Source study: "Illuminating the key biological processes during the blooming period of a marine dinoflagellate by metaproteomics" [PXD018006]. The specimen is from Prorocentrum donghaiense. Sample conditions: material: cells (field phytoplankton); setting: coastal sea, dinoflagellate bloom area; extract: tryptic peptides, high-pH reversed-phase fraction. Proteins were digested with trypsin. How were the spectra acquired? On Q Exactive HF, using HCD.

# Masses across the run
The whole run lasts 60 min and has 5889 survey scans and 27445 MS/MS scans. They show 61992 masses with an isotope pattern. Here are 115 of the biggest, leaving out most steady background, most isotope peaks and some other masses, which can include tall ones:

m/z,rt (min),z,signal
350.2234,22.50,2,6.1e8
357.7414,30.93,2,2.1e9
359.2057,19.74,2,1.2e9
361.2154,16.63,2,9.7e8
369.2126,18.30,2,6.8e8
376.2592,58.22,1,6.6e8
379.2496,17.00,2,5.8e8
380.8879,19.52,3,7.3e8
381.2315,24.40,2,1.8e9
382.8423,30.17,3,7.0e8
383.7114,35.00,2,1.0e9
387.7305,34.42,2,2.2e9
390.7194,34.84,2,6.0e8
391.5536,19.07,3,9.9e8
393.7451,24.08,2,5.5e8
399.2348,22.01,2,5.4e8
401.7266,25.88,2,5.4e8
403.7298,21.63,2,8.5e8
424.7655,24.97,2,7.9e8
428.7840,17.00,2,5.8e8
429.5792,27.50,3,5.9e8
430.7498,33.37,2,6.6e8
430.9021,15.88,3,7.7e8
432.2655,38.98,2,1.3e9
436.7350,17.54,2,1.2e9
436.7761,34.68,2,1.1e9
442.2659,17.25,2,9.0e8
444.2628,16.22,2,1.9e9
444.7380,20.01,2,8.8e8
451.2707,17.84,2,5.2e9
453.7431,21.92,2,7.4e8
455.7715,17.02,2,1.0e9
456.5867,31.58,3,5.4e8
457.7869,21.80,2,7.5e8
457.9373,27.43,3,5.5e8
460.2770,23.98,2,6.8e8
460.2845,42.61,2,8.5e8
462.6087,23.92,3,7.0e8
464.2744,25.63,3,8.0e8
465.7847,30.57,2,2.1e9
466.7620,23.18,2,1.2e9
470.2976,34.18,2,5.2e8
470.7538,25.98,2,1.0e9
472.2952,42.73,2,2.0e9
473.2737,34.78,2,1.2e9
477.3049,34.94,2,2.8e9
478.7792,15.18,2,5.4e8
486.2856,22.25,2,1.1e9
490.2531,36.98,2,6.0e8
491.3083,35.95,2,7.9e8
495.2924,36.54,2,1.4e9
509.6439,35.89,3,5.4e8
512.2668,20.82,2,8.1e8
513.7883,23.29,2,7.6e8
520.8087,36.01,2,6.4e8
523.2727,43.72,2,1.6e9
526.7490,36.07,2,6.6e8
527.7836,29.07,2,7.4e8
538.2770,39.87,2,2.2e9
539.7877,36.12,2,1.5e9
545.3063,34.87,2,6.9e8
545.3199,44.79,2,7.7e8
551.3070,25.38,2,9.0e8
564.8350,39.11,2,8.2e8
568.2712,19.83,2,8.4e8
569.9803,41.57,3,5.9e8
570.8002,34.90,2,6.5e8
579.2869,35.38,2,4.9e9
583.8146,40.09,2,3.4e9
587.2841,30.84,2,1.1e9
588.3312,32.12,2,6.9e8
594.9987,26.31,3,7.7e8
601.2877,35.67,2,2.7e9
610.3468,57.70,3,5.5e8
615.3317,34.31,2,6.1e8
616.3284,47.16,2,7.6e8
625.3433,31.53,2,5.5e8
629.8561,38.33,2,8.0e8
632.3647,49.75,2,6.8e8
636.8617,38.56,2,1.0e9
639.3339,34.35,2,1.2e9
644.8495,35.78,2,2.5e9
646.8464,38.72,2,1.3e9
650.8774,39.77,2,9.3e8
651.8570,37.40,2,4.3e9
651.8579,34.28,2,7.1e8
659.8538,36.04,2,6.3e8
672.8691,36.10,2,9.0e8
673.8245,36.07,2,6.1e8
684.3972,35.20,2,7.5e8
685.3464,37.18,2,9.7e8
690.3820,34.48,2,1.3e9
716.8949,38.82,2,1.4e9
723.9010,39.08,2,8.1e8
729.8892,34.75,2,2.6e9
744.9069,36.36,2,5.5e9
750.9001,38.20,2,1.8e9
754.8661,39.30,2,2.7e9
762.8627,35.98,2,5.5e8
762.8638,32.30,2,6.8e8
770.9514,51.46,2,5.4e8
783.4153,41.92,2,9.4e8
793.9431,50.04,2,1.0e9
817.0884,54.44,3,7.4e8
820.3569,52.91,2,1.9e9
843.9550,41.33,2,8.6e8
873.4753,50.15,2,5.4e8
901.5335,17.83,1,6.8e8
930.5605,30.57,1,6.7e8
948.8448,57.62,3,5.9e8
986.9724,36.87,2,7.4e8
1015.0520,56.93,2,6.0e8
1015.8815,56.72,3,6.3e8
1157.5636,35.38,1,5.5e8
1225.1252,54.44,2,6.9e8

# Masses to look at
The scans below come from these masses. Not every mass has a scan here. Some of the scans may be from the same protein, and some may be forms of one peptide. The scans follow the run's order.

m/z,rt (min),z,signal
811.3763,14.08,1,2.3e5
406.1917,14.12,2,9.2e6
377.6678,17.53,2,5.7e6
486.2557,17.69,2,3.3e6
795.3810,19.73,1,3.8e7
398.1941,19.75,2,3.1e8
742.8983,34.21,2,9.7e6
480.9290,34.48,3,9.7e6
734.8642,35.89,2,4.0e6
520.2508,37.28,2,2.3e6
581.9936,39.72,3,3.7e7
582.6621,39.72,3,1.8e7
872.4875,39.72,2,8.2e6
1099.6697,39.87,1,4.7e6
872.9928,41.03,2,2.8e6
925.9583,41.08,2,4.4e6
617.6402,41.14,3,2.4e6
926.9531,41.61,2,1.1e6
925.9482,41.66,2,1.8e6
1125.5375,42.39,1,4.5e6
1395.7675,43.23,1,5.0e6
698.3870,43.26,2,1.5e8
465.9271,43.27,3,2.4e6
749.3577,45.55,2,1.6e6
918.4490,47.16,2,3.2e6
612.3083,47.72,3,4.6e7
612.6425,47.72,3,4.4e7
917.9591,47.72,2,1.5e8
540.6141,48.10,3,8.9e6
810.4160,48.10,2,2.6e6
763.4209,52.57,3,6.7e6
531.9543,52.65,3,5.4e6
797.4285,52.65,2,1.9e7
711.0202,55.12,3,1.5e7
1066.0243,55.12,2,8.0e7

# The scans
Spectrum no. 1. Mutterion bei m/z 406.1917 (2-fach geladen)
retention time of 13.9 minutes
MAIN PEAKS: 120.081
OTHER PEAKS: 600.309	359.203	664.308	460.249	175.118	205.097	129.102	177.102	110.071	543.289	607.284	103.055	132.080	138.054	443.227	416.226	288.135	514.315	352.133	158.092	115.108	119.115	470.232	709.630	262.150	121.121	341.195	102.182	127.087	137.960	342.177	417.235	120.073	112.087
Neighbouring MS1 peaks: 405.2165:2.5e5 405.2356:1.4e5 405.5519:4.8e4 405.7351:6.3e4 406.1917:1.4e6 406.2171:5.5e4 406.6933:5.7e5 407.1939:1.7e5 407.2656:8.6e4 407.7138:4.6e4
Proposed peptides:
#1 FGM[Oxidation]TPSR | near certain, 99%
Explained peaks: 112.087 -> Imm-R-NH3, 120.081 -> Imm-F, 158.092 -> y1-NH3, 175.118 -> y1, 177.102 -> a2, 205.097 -> b2, 262.150 -> y2, 288.135 -> b3-CH4SO, 341.195 -> y3-H2O, 342.177 -> y3-NH3, 352.133 -> b3, 359.203 -> y3, 443.227 -> y4-NH3, 460.249 -> y4, 543.289 -> y5-CH4SO, 600.309 -> y6-CH4SO, 607.284 -> y5, 664.308 -> y6

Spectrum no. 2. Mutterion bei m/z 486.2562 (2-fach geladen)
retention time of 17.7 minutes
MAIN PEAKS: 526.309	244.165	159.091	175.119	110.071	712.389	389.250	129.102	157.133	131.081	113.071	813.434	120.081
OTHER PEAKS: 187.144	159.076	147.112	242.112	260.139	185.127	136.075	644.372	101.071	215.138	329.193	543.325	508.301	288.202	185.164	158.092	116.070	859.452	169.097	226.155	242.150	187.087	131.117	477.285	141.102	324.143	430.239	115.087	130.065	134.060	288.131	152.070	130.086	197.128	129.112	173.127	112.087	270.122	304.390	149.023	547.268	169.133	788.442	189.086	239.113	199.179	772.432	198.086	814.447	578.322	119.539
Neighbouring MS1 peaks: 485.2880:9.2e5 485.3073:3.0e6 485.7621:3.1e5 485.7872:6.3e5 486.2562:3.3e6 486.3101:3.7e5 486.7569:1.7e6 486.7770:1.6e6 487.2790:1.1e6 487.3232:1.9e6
Proposed peptides:
#1 ASTWHTIR | near certain, 99%
Explained peaks: 110.071 -> Imm-H, 112.087 -> Imm-R-NH3, 129.112 -> Imm-R, 131.081 -> a2, 158.092 -> y1-NH3, 159.076 -> b2, 159.091 -> Imm-W, 175.119 -> y1, 187.144 -> int(TI-CO), 189.086 -> int(ST), 197.128 -> int(TI-H2O), 215.138 -> int(TI), 239.113 -> int(HT), 242.112 -> b3-H2O, 288.202 -> y2, 324.143 -> int(WH), 389.250 -> y3, 508.301 -> y4-H2O, 526.309 -> y4, 712.389 -> y5, 813.434 -> y6

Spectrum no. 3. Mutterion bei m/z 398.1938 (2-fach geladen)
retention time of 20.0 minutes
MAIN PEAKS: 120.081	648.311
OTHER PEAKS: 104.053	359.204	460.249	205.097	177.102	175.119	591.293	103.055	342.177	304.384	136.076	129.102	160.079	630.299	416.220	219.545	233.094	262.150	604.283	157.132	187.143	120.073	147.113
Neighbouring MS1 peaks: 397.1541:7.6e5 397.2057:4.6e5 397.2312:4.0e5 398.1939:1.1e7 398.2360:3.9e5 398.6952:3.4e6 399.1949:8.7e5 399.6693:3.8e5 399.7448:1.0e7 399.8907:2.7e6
Against scan 1, the neutral mass is about 16.00 Da lighter. Shared peaks include scan 1's b2, y1, y2, y3 and y4. Shifted by that mass: that scan's y5 to 591.293, y6 to 648.311.
Proposed peptides:
#1 FGMTPSR | near certain, 99%
Explained peaks: 104.053 -> Imm-M, 120.081 -> Imm-F, 175.119 -> y1, 177.102 -> a2, 205.097 -> b2, 233.094 -> int(MT), 262.150 -> y2, 342.177 -> y3-NH3, 359.204 -> y3, 460.249 -> y4, 591.293 -> y5, 630.299 -> y6-H2O, 648.311 -> y6

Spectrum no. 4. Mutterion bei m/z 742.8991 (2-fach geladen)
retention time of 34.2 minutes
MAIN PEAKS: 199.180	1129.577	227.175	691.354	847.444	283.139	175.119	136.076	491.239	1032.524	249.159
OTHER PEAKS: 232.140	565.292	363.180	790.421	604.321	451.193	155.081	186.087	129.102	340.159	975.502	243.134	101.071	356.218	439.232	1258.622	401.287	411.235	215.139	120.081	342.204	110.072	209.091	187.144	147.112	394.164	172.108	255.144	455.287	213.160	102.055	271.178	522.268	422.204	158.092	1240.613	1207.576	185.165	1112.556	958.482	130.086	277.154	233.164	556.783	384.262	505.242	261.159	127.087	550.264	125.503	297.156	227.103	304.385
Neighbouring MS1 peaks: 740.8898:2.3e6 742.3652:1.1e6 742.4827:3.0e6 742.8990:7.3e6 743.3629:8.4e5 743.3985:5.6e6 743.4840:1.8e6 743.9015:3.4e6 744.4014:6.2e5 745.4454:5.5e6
Proposed peptides:
#1 LLEPGQGVSIQMGR | near certain, 99%
Explained peaks: 101.071 -> Imm-Q, 102.055 -> Imm-E, 127.087 -> int(PG-CO), 155.081 -> int(PG), 158.092 -> y1-NH3, 175.119 -> y1, 186.087 -> int(GQ), 199.180 -> a2, 209.091 -> int(EP-H2O), 215.139 -> int(LE-CO), 227.103 -> int(EP), 227.175 -> b2, 232.140 -> y2, 243.134 -> int(LE), 283.139 -> int(PGQ), 340.159 -> int(PGQG), 356.218 -> b3, 363.180 -> y3, 439.232 -> int(PGQGV), 491.239 -> y4, 556.783 -> y11-NH3²⁺, 565.292 -> y11²⁺, 604.321 -> y5, 691.354 -> y6, 790.421 -> y7, 847.444 -> y8, 958.482 -> y9-NH3, 975.502 -> y9, 1032.524 -> y10, 1112.556 -> y11-NH3, 1129.577 -> y11, 1240.613 -> y12-H2O, 1258.622 -> y12

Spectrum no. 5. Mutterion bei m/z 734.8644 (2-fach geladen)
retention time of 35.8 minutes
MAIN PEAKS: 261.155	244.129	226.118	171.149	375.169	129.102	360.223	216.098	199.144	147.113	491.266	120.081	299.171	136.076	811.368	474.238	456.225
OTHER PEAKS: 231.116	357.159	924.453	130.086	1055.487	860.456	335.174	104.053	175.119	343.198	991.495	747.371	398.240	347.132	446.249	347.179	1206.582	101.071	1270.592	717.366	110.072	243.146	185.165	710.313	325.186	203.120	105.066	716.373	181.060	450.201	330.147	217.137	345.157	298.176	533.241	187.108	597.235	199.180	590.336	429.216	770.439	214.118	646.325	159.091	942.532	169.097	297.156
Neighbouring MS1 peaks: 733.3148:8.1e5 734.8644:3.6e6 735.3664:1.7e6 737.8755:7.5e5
Proposed peptides:
#1 VVSQMLTLM[Oxidation]DGMK | near certain, 99%
Explained peaks: 101.071 -> Imm-Q, 104.053 -> Imm-M, 129.102 -> y1-H2O, 130.086 -> y1-NH3, 147.113 -> y1, 171.149 -> a2, 199.144 -> b2, 335.174 -> y3, 450.201 -> y4, 474.238 -> int(QMLT), 533.241 -> y5-CH4SO, 597.235 -> y5, 646.325 -> y6-CH4SO, 710.313 -> y6, 747.371 -> y7-CH4SO, 811.368 -> y7, 860.456 -> y8-CH4SO, 924.453 -> y8, 991.495 -> y9-CH4SO, 1055.487 -> y9, 1206.582 -> y11-CH4SO, 1270.592 -> y11

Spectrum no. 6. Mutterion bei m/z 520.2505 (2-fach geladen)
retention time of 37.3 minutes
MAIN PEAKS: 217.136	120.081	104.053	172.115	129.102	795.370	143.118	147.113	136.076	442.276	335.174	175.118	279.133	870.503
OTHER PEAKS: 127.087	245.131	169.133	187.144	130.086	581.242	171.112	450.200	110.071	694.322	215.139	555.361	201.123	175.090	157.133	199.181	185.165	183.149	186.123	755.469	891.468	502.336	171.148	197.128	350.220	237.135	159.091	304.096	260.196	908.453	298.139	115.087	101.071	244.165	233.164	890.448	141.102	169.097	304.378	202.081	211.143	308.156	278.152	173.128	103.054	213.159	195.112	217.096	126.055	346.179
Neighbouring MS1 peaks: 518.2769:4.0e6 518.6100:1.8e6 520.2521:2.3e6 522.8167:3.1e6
Compared with scan 5, this peptide measures about 429.23 Da lighter. Shared peaks include scan 5's y1, y3 and y4.
Proposed peptides:
#1 MLTLMDGMK | near certain, 99%
Explained peaks: 104.053 -> Imm-M, 129.102 -> y1-H2O, 130.086 -> y1-NH3, 147.113 -> y1, 217.136 -> a2, 245.131 -> b2, 278.152 -> y2, 304.096 -> int(MDG), 335.174 -> y3, 346.179 -> b3, 450.200 -> y4, 581.242 -> y5, 694.322 -> y6, 795.370 -> y7, 890.448 -> y8-H2O, 908.453 -> y8

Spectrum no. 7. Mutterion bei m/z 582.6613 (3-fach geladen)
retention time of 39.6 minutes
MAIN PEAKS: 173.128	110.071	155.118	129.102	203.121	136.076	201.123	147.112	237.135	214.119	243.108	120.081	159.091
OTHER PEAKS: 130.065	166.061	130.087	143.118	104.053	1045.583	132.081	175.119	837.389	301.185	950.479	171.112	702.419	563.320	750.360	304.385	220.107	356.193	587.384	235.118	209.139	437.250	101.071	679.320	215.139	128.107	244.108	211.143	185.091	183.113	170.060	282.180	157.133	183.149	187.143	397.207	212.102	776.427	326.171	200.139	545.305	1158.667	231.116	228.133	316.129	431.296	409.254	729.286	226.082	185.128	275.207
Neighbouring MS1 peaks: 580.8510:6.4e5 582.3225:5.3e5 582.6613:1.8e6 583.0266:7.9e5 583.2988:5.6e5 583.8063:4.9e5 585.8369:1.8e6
Proposed peptides:
#1 VMNQLLTEIDGVGVKK selected as M+2 | very likely, 95%
Explained peaks: 101.071 -> Imm-Q, 104.053 -> Imm-M, 129.102 -> y1-H2O, 130.087 -> y1-NH3, 147.112 -> y1, 203.121 -> a2, 231.116 -> b2, 275.207 -> y2, 431.296 -> y4, 587.384 -> y6, 702.419 -> y7, 1045.583 -> y10, 1158.667 -> y11

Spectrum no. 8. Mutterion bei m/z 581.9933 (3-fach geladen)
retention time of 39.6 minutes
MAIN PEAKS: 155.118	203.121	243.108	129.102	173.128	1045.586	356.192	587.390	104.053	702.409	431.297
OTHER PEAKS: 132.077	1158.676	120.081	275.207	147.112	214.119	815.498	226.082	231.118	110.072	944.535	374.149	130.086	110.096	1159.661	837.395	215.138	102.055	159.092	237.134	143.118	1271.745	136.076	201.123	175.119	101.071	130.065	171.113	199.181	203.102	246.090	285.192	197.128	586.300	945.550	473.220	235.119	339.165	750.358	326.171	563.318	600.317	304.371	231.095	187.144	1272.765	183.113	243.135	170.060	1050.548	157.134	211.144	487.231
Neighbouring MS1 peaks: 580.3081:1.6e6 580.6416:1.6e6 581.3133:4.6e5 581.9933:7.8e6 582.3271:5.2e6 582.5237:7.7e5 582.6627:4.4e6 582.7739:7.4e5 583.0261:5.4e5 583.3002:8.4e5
Proposed peptides:
#1 VMNQLLTEIDGVGVKK | near certain, 99%
Explained peaks: 101.071 -> Imm-Q, 102.055 -> Imm-E, 104.053 -> Imm-M, 129.102 -> y1-H2O, 130.086 -> y1-NH3, 147.112 -> y1, 203.121 -> a2, 214.119 -> int(GVG), 231.118 -> b2, 275.207 -> y2, 285.192 -> int(GVK), 356.192 -> int(NQL), 374.149 -> int(MNQ), 431.297 -> y4, 473.220 -> b4, 487.231 -> int(MNQL), 586.300 -> b5, 587.390 -> y6, 702.409 -> y7, 815.498 -> y8, 944.535 -> y9, 1045.586 -> y10, 1158.676 -> y11, 1271.745 -> y12

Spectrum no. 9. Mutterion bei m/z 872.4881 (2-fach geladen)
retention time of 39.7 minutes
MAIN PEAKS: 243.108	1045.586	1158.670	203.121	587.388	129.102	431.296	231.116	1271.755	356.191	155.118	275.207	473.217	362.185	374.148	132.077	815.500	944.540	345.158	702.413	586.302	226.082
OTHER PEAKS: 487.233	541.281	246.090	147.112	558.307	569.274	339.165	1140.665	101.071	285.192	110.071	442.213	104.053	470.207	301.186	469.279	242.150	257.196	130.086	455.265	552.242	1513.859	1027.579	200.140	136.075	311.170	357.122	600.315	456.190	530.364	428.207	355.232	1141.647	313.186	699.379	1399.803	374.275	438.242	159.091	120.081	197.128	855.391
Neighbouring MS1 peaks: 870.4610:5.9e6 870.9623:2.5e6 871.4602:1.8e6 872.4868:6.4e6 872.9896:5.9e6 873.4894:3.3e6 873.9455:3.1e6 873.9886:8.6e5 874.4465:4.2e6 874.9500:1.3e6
Same neutral mass as scan 8, at another charge and at about the same time. Shared peaks include scan 8's y4, y6, y7, y8, y9, y10, y11 and y12.
Proposed peptides:
#1 VMNQLLTEIDGVGVKK | near certain, 99%
Explained peaks: 101.071 -> Imm-Q, 104.053 -> Imm-M, 129.102 -> y1-H2O, 130.086 -> y1-NH3, 147.112 -> y1, 203.121 -> a2, 231.116 -> b2, 242.150 -> int(QL), 243.108 -> int(NQ), 246.090 -> int(MN), 257.196 -> y2-H2O, 275.207 -> y2, 285.192 -> int(GVK), 313.186 -> int(GVGV), 345.158 -> b3, 355.232 -> int(QLL), 356.191 -> int(NQL), 374.148 -> int(MNQ), 374.275 -> y3, 431.296 -> y4, 456.190 -> b4-NH3, 469.279 -> int(NQLL), 473.217 -> b4, 487.233 -> int(MNQL), 530.364 -> y5, 558.307 -> a5, 569.274 -> b5-NH3, 586.302 -> b5, 587.388 -> y6, 699.379 -> b6, 702.413 -> y7, 815.500 -> y8, 944.540 -> y9, 1027.579 -> y10-H2O, 1045.586 -> y10, 1140.665 -> y11-H2O, 1141.647 -> y11-NH3, 1158.670 -> y11, 1271.755 -> y12, 1399.803 -> y13, 1513.859 -> y14

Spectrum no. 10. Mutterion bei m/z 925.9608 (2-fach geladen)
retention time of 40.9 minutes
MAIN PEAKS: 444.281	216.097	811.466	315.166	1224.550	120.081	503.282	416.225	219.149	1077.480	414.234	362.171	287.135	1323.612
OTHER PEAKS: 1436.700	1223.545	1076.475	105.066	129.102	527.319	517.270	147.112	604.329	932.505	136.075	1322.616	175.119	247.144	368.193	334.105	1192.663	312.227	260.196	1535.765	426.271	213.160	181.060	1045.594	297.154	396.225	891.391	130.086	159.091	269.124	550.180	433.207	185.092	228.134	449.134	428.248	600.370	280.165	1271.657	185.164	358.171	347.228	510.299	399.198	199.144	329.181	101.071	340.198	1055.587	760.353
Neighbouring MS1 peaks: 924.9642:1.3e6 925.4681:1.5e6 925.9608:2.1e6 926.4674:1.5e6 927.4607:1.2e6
Proposed peptides:
#1 FVDAM[Oxidation]DTMIPNGVPSLK | very likely, 90%
Explained peaks: 120.081 -> Imm-F, 129.102 -> y1-H2O, 130.086 -> y1-NH3, 147.112 -> y1, 219.149 -> a2, 247.144 -> b2, 260.196 -> y2, 269.124 -> int(PNG), 334.105 -> int(DAM[Oxidation]), 347.228 -> y3, 362.171 -> b3, 368.193 -> int(PNGV), 426.271 -> y4-H2O, 433.207 -> b4, 444.281 -> y4, 449.134 -> int(DAM[Oxidation]D), 600.370 -> y6, 811.466 -> y8, 1055.587 -> y10, 1271.657 -> y12

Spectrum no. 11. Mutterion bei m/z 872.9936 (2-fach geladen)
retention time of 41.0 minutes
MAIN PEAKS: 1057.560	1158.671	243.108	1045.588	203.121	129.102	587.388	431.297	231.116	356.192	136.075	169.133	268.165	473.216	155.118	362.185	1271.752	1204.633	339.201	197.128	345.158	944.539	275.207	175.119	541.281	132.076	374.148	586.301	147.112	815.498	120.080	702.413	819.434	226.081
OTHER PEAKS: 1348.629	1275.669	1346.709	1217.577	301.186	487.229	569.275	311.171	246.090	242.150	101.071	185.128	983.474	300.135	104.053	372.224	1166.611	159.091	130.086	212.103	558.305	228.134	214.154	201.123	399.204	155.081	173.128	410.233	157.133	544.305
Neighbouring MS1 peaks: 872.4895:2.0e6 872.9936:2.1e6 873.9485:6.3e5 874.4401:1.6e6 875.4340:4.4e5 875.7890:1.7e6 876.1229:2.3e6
Proposed peptides:
#1 VMNQLLTEIDGVGVKK selected as M+1 | near certain, 99%
Explained peaks: 101.071 -> Imm-Q, 104.053 -> Imm-M, 129.102 -> y1-H2O, 130.086 -> y1-NH3, 147.112 -> y1, 203.121 -> a2, 231.116 -> b2, 275.207 -> y2, 345.158 -> b3, 356.192 -> int(NQL), 374.148 -> int(MNQ), 431.297 -> y4, 473.216 -> b4, 487.229 -> int(MNQL), 558.305 -> a5, 569.275 -> b5-NH3, 586.301 -> b5, 587.388 -> y6, 702.413 -> y7, 815.498 -> y8, 944.539 -> y9, 1045.588 -> y10, 1158.671 -> y11, 1271.752 -> y12

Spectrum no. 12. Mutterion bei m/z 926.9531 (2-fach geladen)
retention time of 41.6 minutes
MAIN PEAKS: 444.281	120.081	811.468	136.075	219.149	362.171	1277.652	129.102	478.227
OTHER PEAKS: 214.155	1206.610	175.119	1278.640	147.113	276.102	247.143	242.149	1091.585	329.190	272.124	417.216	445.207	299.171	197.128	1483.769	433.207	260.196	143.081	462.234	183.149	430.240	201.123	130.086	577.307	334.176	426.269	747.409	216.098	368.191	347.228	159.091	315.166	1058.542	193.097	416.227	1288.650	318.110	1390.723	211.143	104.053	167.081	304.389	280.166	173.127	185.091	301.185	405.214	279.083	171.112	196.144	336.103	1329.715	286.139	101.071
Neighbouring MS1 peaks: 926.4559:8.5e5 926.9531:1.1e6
Proposed peptides:
#1 FVDAMDTM[Oxidation]IPNGVPSLK selected as M+2 | toss-up, 60%
#2 FVDAM[Oxidation]DTMIPNGVPSLK selected as M+2 | long shot, 35%
Explained peaks for the leading candidate: 104.053 -> Imm-M, 120.081 -> Imm-F, 129.102 -> y1-H2O, 130.086 -> y1-NH3, 147.113 -> y1, 167.081 -> int(PS-H2O), 173.127 -> int(SL-CO), 183.149 -> int(IP-CO), 185.091 -> int(PS), 197.128 -> int(VP), 201.123 -> int(SL), 211.143 -> int(IP), 219.149 -> a2, 247.143 -> b2, 260.196 -> y2, 286.139 -> int(VDA), 318.110 -> int(DAM), 334.176 -> a3, 347.228 -> y3, 362.171 -> b3, 368.191 -> int(PNGV), 405.214 -> a4, 426.269 -> y4-H2O, 433.207 -> b4, 444.281 -> y4, 811.468 -> y8

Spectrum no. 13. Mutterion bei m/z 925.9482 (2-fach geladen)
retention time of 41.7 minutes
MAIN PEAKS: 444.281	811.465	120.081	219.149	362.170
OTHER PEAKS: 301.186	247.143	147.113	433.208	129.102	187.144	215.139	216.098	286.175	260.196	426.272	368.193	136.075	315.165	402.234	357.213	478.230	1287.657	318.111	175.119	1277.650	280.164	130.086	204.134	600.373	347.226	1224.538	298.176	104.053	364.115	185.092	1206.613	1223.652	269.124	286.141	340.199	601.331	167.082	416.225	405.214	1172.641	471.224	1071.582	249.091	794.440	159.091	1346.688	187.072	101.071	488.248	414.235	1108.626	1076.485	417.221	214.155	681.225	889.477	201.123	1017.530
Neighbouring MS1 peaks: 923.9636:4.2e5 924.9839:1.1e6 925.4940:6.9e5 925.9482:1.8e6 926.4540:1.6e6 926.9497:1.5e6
Same precursor as scan 10. A modification may sit on another residue here, which would move the fragments between the two sites. Shared peaks include that scan's b3, b4, y1, y2, y3, y4, y6 and y8.
Proposed peptides:
#1 FVDAMDTM[Oxidation]IPNGVPSLK | very likely, 90%
Explained peaks: 104.053 -> Imm-M, 120.081 -> Imm-F, 129.102 -> y1-H2O, 130.086 -> y1-NH3, 147.113 -> y1, 167.082 -> int(PS-H2O), 185.092 -> int(PS), 187.072 -> int(DA), 201.123 -> int(SL), 219.149 -> a2, 247.143 -> b2, 249.091 -> int(TM[Oxidation]), 260.196 -> y2, 269.124 -> int(PNG), 280.164 -> int(PSL-H2O), 286.141 -> int(VDA), 298.176 -> int(PSL), 318.111 -> int(DAM), 347.226 -> y3, 362.170 -> b3, 364.115 -> int(DTM[Oxidation]), 368.193 -> int(PNGV), 405.214 -> a4, 426.272 -> y4-H2O, 433.208 -> b4, 444.281 -> y4, 600.373 -> y6, 794.440 -> y8-NH3, 811.465 -> y8, 1071.582 -> y10, 1108.626 -> y11-CH4SO, 1172.641 -> y11, 1223.652 -> y12-CH4SO, 1287.657 -> y12

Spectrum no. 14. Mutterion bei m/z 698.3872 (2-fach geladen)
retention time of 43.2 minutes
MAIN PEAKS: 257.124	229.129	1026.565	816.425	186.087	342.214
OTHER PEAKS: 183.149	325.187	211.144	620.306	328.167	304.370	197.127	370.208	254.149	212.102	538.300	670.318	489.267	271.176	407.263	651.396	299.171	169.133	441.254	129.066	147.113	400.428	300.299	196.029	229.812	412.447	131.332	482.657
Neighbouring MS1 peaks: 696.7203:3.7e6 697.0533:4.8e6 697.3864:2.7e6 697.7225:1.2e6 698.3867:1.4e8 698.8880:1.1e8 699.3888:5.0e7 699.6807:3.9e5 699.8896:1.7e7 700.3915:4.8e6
Proposed peptides:
#1 AGGAIPLPVMLNDK | near certain, 99%
Explained peaks: 129.066 -> b2, 147.113 -> y1, 169.133 -> int(PV-CO), 183.149 -> int(IP-CO), 186.087 -> b3, 197.127 -> int(PV), 211.144 -> int(IP), 229.129 -> a4, 257.124 -> b4, 299.171 -> int(GGAI), 328.167 -> int(PVM), 342.214 -> a5, 370.208 -> b5, 407.263 -> int(PLPV), 441.254 -> int(LPVM), 489.267 -> y4, 620.306 -> y5, 670.318 -> int(PVMLND), 816.425 -> y7, 1026.565 -> y9

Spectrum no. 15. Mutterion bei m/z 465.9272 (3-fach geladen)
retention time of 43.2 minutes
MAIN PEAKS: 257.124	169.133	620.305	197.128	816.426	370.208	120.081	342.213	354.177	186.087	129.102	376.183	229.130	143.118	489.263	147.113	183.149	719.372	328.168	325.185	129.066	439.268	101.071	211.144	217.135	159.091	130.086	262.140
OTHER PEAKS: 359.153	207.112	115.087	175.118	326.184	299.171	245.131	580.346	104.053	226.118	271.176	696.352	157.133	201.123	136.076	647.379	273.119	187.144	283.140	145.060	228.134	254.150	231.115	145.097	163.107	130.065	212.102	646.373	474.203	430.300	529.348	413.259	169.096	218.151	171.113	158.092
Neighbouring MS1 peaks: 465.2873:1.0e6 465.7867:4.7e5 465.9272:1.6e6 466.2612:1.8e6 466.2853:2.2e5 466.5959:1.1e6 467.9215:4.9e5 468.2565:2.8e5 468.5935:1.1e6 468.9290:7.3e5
Same neutral mass as scan 14, in a different charge state and at about the same time. Recurring here: that scan's b2, b3, b4, b5, y1, y4, y5 and y7.
Proposed peptides:
#1 AGGAIPLPVMLNDK | near certain, 99%
Explained peaks: 101.071 -> a2, 104.053 -> Imm-M, 129.066 -> b2, 129.102 -> y1-H2O, 130.086 -> y1-NH3, 147.113 -> y1, 158.092 -> a3, 186.087 -> b3, 229.130 -> a4, 257.124 -> b4, 262.140 -> y2, 299.171 -> int(GGAI), 328.168 -> int(PVM), 342.213 -> a5, 359.153 -> y3-NH3, 370.208 -> b5, 376.183 -> y3, 474.203 -> int(MLND), 489.263 -> y4, 580.346 -> b7, 620.305 -> y5, 719.372 -> y6, 816.426 -> y7

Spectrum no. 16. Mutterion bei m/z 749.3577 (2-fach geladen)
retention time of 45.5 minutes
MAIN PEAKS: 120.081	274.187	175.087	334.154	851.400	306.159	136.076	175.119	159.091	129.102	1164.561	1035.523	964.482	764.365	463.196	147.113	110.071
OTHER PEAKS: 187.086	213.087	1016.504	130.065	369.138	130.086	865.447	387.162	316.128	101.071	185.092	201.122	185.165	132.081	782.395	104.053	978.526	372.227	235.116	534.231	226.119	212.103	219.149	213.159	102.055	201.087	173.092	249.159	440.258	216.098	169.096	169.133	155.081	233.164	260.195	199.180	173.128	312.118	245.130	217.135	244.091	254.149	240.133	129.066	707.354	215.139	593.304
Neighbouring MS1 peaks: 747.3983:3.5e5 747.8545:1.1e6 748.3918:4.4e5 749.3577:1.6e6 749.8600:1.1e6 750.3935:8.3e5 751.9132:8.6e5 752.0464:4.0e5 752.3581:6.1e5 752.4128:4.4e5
Proposed peptides:
#1 FWEALSGNGFDVR | near certain, 99%
Explained peaks: 102.055 -> Imm-E, 120.081 -> Imm-F, 159.091 -> Imm-W, 173.092 -> int(EA-CO), 173.128 -> int(LS-CO), 175.119 -> y1, 201.087 -> int(EA), 201.122 -> int(LS), 274.187 -> y2, 306.159 -> a2, 316.128 -> int(WE), 334.154 -> b2, 463.196 -> b3, 534.231 -> b4, 593.304 -> y5, 764.365 -> y7, 851.400 -> y8, 964.482 -> y9, 1035.523 -> y10, 1164.561 -> y11

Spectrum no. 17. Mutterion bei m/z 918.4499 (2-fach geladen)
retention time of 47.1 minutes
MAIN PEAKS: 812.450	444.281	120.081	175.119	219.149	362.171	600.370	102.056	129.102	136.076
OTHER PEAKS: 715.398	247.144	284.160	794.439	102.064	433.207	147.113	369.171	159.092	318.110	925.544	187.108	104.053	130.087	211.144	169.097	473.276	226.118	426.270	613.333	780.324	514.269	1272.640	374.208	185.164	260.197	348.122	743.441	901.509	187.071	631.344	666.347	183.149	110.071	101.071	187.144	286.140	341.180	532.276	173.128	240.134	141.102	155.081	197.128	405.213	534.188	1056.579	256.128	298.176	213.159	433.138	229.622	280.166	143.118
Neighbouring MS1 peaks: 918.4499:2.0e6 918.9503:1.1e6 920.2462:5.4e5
Relative to scan 13, this peptide measures about 15.00 Da lighter. Shared peaks include that scan's b2, b3, b4, y1, y2, y4 and y6. Shifted by that mass: scan 13's y10 to 1056.579, y12 to 1272.640.
Proposed peptides:
#1 FVDAMDTMIPN[Deamidated]GVPSLK | near certain, 99%
Explained peaks: 104.053 -> Imm-M, 120.081 -> Imm-F, 129.102 -> y1-H2O, 130.087 -> y1-NH3, 147.113 -> y1, 183.149 -> int(IP-CO), 187.071 -> int(DA), 197.128 -> int(VP), 211.144 -> int(IP), 219.149 -> a2, 247.144 -> b2, 260.197 -> y2, 280.166 -> int(PSL-H2O), 284.160 -> int(VPS), 286.140 -> int(VDA), 298.176 -> int(PSL), 318.110 -> int(DAM), 341.180 -> int(GVPS), 348.122 -> int(MDT), 362.171 -> b3, 405.213 -> a4, 426.270 -> y4-H2O, 433.138 -> int(DAMD), 433.207 -> b4, 444.281 -> y4, 600.370 -> y6, 715.398 -> y7, 780.324 -> b7, 794.439 -> y8-H2O, 812.450 -> y8, 1056.579 -> y10, 1272.640 -> y12

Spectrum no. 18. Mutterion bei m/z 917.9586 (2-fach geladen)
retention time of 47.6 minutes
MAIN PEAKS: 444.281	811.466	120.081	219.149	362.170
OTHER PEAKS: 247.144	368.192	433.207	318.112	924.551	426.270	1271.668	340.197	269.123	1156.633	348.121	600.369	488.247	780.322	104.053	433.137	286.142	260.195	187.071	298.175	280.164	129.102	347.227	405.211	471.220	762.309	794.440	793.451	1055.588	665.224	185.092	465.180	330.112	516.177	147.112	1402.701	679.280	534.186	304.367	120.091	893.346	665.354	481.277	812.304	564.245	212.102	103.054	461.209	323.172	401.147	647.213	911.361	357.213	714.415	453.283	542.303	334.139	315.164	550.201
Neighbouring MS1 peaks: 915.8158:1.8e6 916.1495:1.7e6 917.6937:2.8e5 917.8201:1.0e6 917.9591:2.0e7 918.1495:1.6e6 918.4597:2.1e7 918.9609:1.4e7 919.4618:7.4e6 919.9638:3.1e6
Relative to scan 17, this peptide measures about 0.98 Da lighter. The peaks in common include that scan's b2, b3, b4, b7, y1, y2, y4 and y6. Moved by the same mass: that scan's y7 to 714.415, y8 to 811.466, y10 to 1055.588, y12 to 1271.668.
Proposed peptides:
#1 FVDAMDTMIPNGVPSLK | near certain, 99%
Explained peaks: 104.053 -> Imm-M, 120.081 -> Imm-F, 129.102 -> y1-H2O, 147.112 -> y1, 185.092 -> int(PS), 187.071 -> int(DA), 212.102 -> int(PN), 219.149 -> a2, 247.144 -> b2, 260.195 -> y2, 269.123 -> int(PNG), 280.164 -> int(PSL-H2O), 286.142 -> int(VDA), 298.175 -> int(PSL), 318.112 -> int(DAM), 330.112 -> int(MDT-H2O), 347.227 -> y3, 348.121 -> int(MDT), 362.170 -> b3, 368.192 -> int(PNGV), 405.211 -> a4, 426.270 -> y4-H2O, 433.137 -> int(DAMD), 433.207 -> b4, 444.281 -> y4, 564.245 -> b5, 600.369 -> y6, 679.280 -> b6, 714.415 -> y7, 762.309 -> b7-H2O, 780.322 -> b7, 793.451 -> y8-H2O, 794.440 -> y8-NH3, 811.466 -> y8, 893.346 -> b8-H2O, 911.361 -> b8, 924.551 -> y9, 1055.588 -> y10, 1156.633 -> y11, 1271.668 -> y12, 1402.701 -> y13

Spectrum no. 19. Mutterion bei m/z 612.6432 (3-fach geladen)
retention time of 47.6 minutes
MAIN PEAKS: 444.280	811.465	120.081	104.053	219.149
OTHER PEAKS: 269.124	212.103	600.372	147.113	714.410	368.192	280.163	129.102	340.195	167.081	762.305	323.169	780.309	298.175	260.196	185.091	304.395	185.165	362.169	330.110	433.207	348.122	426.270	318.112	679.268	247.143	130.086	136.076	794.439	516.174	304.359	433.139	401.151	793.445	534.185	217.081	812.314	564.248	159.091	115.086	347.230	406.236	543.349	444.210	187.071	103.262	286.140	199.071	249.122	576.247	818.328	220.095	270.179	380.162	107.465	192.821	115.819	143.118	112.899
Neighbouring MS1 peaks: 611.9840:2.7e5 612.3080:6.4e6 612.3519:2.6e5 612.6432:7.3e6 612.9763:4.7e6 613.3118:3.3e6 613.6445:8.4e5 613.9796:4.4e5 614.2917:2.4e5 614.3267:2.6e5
Proposed peptides:
#1 FVDAMDTMIPNGVPSLK selected as M+1 | near certain, 99%
Explained peaks: 104.053 -> Imm-M, 120.081 -> Imm-F, 129.102 -> y1-H2O, 130.086 -> y1-NH3, 147.113 -> y1, 167.081 -> int(PS-H2O), 185.091 -> int(PS), 187.071 -> int(DA), 199.071 -> int(DT-H2O), 212.103 -> int(PN), 217.081 -> int(DT), 219.149 -> a2, 247.143 -> b2, 260.196 -> y2, 269.124 -> int(PNG), 280.163 -> int(PSL-H2O), 286.140 -> int(VDA), 298.175 -> int(PSL), 318.112 -> int(DAM), 330.110 -> int(MDT-H2O), 347.230 -> y3, 348.122 -> int(MDT), 362.169 -> b3, 368.192 -> int(PNGV), 406.236 -> y8²⁺, 426.270 -> y4-H2O, 433.139 -> int(DAMD), 433.207 -> b4, 444.280 -> y4, 543.349 -> y5, 564.248 -> b5, 600.372 -> y6, 679.268 -> b6, 714.410 -> y7, 762.305 -> b7-H2O, 793.445 -> y8-H2O, 794.439 -> y8-NH3, 811.465 -> y8

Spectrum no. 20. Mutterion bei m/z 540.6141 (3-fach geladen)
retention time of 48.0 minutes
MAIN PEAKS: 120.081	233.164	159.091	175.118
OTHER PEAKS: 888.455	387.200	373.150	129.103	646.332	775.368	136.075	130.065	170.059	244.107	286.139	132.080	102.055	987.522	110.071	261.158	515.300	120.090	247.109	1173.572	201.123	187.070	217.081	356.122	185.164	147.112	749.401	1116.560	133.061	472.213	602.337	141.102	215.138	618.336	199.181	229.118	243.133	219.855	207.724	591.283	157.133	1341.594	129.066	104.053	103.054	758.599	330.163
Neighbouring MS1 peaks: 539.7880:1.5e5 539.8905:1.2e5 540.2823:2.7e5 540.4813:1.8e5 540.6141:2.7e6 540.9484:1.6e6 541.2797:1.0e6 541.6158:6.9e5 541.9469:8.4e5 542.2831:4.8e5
Proposed peptides:
#1 FIWGEVLEMKPDR | near certain, 99%
Explained peaks: 102.055 -> Imm-E, 104.053 -> Imm-M, 120.081 -> Imm-F, 159.091 -> Imm-W, 175.118 -> y1, 187.070 -> int(GE), 201.123 -> int(EV-CO), 215.138 -> int(LE-CO), 229.118 -> int(EV), 233.164 -> a2, 243.133 -> int(LE), 244.107 -> int(WG), 261.158 -> b2, 286.139 -> int(GEV), 373.150 -> int(WGE), 387.200 -> y3, 472.213 -> int(WGEV), 515.300 -> y4, 646.332 -> y5, 775.368 -> y6, 888.455 -> y7, 987.522 -> y8, 1116.560 -> y9, 1173.572 -> y10

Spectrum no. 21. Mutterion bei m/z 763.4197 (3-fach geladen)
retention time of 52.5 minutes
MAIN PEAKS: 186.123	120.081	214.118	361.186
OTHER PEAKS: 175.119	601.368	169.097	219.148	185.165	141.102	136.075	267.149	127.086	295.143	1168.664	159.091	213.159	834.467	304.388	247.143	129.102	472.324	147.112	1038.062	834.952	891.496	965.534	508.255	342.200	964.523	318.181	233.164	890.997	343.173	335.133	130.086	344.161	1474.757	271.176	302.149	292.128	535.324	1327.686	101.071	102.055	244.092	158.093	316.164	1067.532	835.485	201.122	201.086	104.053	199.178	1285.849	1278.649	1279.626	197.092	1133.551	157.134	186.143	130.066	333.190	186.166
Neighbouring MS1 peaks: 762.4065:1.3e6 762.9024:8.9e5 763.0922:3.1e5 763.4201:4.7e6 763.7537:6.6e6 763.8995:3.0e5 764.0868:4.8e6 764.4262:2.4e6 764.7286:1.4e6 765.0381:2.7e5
Proposed peptides:
#1 NVFFIGATNRPELLDEALLR | very likely, 90%
Explained peaks: 102.055 -> Imm-E, 120.081 -> Imm-F, 158.093 -> y1-NH3, 175.119 -> y1, 186.123 -> a2, 197.092 -> b2-NH3, 201.086 -> int(EA), 214.118 -> b2, 219.148 -> int(VF-CO), 247.143 -> int(VF), 267.149 -> int(FF-CO), 271.176 -> y2-NH3, 295.143 -> int(FF), 318.181 -> int(FIG), 333.190 -> a3, 342.200 -> int(LLD), 343.173 -> b3-H2O, 344.161 -> b3-NH3, 361.186 -> b3, 472.324 -> y4, 508.255 -> b4, 601.368 -> y5, 890.997 -> y16²⁺, 891.496 -> y16²⁺+i, 964.523 -> y17²⁺, 1038.062 -> y18²⁺, 1168.664 -> y10

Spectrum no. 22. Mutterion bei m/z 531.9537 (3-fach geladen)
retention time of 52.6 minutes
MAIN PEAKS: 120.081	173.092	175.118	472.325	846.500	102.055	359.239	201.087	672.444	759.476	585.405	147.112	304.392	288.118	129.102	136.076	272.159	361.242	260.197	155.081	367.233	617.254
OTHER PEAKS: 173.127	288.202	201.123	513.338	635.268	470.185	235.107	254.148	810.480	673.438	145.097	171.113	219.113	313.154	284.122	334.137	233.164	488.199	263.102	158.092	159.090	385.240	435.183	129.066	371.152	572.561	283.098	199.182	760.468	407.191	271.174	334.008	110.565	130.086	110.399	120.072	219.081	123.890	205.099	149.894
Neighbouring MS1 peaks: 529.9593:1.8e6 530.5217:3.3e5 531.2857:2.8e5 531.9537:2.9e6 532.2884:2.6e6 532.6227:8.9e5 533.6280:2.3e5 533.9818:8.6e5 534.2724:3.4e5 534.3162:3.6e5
Proposed peptides:
#1 AETADFISSSLLALR | near certain, 99%
Explained peaks: 102.055 -> Imm-E, 120.081 -> Imm-F, 158.092 -> y1-NH3, 173.092 -> a2, 173.127 -> int(IS-CO), 175.118 -> y1, 201.087 -> b2, 201.123 -> int(IS), 235.107 -> int(DF-CO), 263.102 -> int(DF), 271.174 -> y2-NH3, 284.122 -> b3-H2O, 288.118 -> int(TAD), 288.202 -> y2, 334.137 -> int(ADF), 359.239 -> y3, 470.185 -> b5-H2O, 472.325 -> y4, 488.199 -> b5, 585.405 -> y5, 617.254 -> b6-H2O, 635.268 -> b6, 672.444 -> y6, 759.476 -> y7, 846.500 -> y8

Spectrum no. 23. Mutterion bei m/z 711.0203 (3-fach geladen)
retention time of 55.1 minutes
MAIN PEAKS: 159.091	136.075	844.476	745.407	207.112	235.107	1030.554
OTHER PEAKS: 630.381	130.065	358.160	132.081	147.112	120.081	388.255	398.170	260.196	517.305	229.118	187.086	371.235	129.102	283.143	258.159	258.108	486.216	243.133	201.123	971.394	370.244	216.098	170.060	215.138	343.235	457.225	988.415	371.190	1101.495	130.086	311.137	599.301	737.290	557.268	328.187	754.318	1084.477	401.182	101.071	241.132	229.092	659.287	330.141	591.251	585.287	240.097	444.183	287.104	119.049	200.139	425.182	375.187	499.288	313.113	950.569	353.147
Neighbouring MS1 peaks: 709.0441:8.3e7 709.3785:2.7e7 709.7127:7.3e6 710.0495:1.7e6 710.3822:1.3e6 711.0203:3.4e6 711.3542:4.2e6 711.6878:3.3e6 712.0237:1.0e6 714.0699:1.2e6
Proposed peptides:
#1 YAYFNTNNLWVDLEQLK | near certain, 99%
Explained peaks: 101.071 -> Imm-Q, 120.081 -> Imm-F, 129.102 -> y1-H2O, 130.086 -> y1-NH3, 136.075 -> Imm-Y, 147.112 -> y1, 159.091 -> Imm-W, 201.123 -> int(DL-CO), 207.112 -> a2, 215.138 -> int(LE-CO), 216.098 -> int(NT), 229.092 -> int(NN), 229.118 -> int(DL), 235.107 -> b2, 240.097 -> int(EQ-H2O), 243.133 -> int(LE), 258.108 -> int(EQ), 260.196 -> y2, 283.143 -> int(YF-CO), 311.137 -> int(YF), 328.187 -> int(VDL), 330.141 -> int(NTN), 358.160 -> int(DLE), 370.244 -> y3-H2O, 371.190 -> int(LEQ), 388.255 -> y3, 398.170 -> b3, 401.182 -> int(WVD), 425.182 -> int(YFN), 444.183 -> int(NTNN), 457.225 -> int(VDLE), 486.216 -> int(DLEQ), 499.288 -> y4-H2O, 630.381 -> y5, 659.287 -> b5, 745.407 -> y6, 844.476 -> y7, 971.394 -> b8-NH3, 988.415 -> b8, 1030.554 -> y8, 1084.477 -> b9-NH3, 1101.495 -> b9

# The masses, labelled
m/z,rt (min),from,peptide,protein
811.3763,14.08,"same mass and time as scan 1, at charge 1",FGM[Oxidation]TPSR,Uncharacterized protein (A0ABN9WXZ5)
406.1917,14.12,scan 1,FGM[Oxidation]TPSR,Uncharacterized protein (A0ABN9WXZ5)
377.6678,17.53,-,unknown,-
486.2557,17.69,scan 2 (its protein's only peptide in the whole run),ASTWHTIR,Myosin motor domain-containing protein (A0ABN9RLY0) (rests on one peptide)
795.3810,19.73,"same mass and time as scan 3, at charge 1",FGMTPSR,Uncharacterized protein (A0ABN9WXZ5)
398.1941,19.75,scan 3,FGMTPSR,Uncharacterized protein (A0ABN9WXZ5)
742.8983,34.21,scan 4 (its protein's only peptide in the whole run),LLEPGQGVSIQMGR,RING-CH-type domain-containing protein (A0ABN9UET4) (rests on one peptide)
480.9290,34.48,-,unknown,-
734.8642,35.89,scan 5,VVSQMLTLM[Oxidation]DGMK,Uncharacterized protein (A0ABN9WXZ5)
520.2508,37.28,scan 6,MLTLMDGMK,Uncharacterized protein (A0ABN9WXZ5)
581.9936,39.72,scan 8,VMNQLLTEIDGVGVKK,Uncharacterized protein (A0ABN9WXZ5)
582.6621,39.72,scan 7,VMNQLLTEIDGVGVKK selected as M+2,Uncharacterized protein (A0ABN9WXZ5)
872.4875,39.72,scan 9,VMNQLLTEIDGVGVKK,Uncharacterized protein (A0ABN9WXZ5)
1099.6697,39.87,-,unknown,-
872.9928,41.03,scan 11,VMNQLLTEIDGVGVKK selected as M+1,Uncharacterized protein (A0ABN9WXZ5)
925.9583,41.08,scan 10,FVDAM[Oxidation]DTMIPNGVPSLK,a variant or close relative of UTP--glucose-1-phosphate uridylyltransferase (A0ABN9RVS9)
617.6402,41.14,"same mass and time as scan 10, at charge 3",FVDAM[Oxidation]DTMIPNGVPSLK,a variant or close relative of UTP--glucose-1-phosphate uridylyltransferase (A0ABN9RVS9)
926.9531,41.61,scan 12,FVDAMDTM[Oxidation]IPNGVPSLK selected as M+2 (site uncertain),a variant or close relative of UTP--glucose-1-phosphate uridylyltransferase (A0ABN9RVS9)
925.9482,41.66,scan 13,FVDAMDTM[Oxidation]IPNGVPSLK,a variant or close relative of UTP--glucose-1-phosphate uridylyltransferase (A0ABN9RVS9)
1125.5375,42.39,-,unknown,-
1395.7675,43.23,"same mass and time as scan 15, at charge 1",AGGAIPLPVMLNDK,UTP--glucose-1-phosphate uridylyltransferase (A0ABN9RVS9)
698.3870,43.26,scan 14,AGGAIPLPVMLNDK,UTP--glucose-1-phosphate uridylyltransferase (A0ABN9RVS9)
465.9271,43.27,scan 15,AGGAIPLPVMLNDK,UTP--glucose-1-phosphate uridylyltransferase (A0ABN9RVS9)
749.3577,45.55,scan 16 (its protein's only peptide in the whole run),FWEALSGNGFDVR,NAD(P)-binding domain-containing protein (A0ABN9U853) (rests on one peptide)
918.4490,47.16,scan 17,FVDAMDTMIPN[Deamidated]GVPSLK,a variant or close relative of UTP--glucose-1-phosphate uridylyltransferase (A0ABN9RVS9)
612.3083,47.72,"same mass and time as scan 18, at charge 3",FVDAMDTMIPNGVPSLK,a variant or close relative of UTP--glucose-1-phosphate uridylyltransferase (A0ABN9RVS9)
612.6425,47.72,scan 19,FVDAMDTMIPNGVPSLK selected as M+1,a variant or close relative of UTP--glucose-1-phosphate uridylyltransferase (A0ABN9RVS9)
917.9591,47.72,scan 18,FVDAMDTMIPNGVPSLK,a variant or close relative of UTP--glucose-1-phosphate uridylyltransferase (A0ABN9RVS9)
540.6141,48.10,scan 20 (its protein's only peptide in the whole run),FIWGEVLEMKPDR,FAD/NAD(P)-binding domain-containing protein (A0ABN9TXZ2) (rests on one peptide)
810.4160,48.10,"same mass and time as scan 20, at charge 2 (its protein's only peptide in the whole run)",FIWGEVLEMKPDR,FAD/NAD(P)-binding domain-containing protein (A0ABN9TXZ2) (rests on one peptide)
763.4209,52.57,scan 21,NVFFIGATNRPELLDEALLR,Uncharacterized protein (A0ABN9WXZ5)
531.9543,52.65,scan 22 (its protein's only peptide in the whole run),AETADFISSSLLALR,Mitochondrial import inner membrane translocase subunit TIM50 (A0ABN9T494) (rests on one peptide)
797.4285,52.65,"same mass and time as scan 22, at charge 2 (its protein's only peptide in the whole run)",AETADFISSSLLALR,Mitochondrial import inner membrane translocase subunit TIM50 (A0ABN9T494) (rests on one peptide)
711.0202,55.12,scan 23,YAYFNTNNLWVDLEQLK,UTP--glucose-1-phosphate uridylyltransferase (A0ABN9RVS9)
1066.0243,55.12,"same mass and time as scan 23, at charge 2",YAYFNTNNLWVDLEQLK,UTP--glucose-1-phosphate uridylyltransferase (A0ABN9RVS9)

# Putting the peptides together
- Scans 1, 3, 5, 6, 7, 8, 9, 11 and 21: 5 peptides of Uncharacterized protein (PCOR1329_LOCUS71602, A0ABN9WXZ5, Prorocentrum cordatum). These scans cover residues 322-334, 507-513 and 601-636 of its 796 residues.
- Scans 10, 12, 13, 14, 15, 17, 18, 19 and 23: 3 peptides of UTP--glucose-1-phosphate uridylyltransferase (PCOR1329_LOCUS24162, A0ABN9RVS9, Prorocentrum cordatum) or of its close relatives.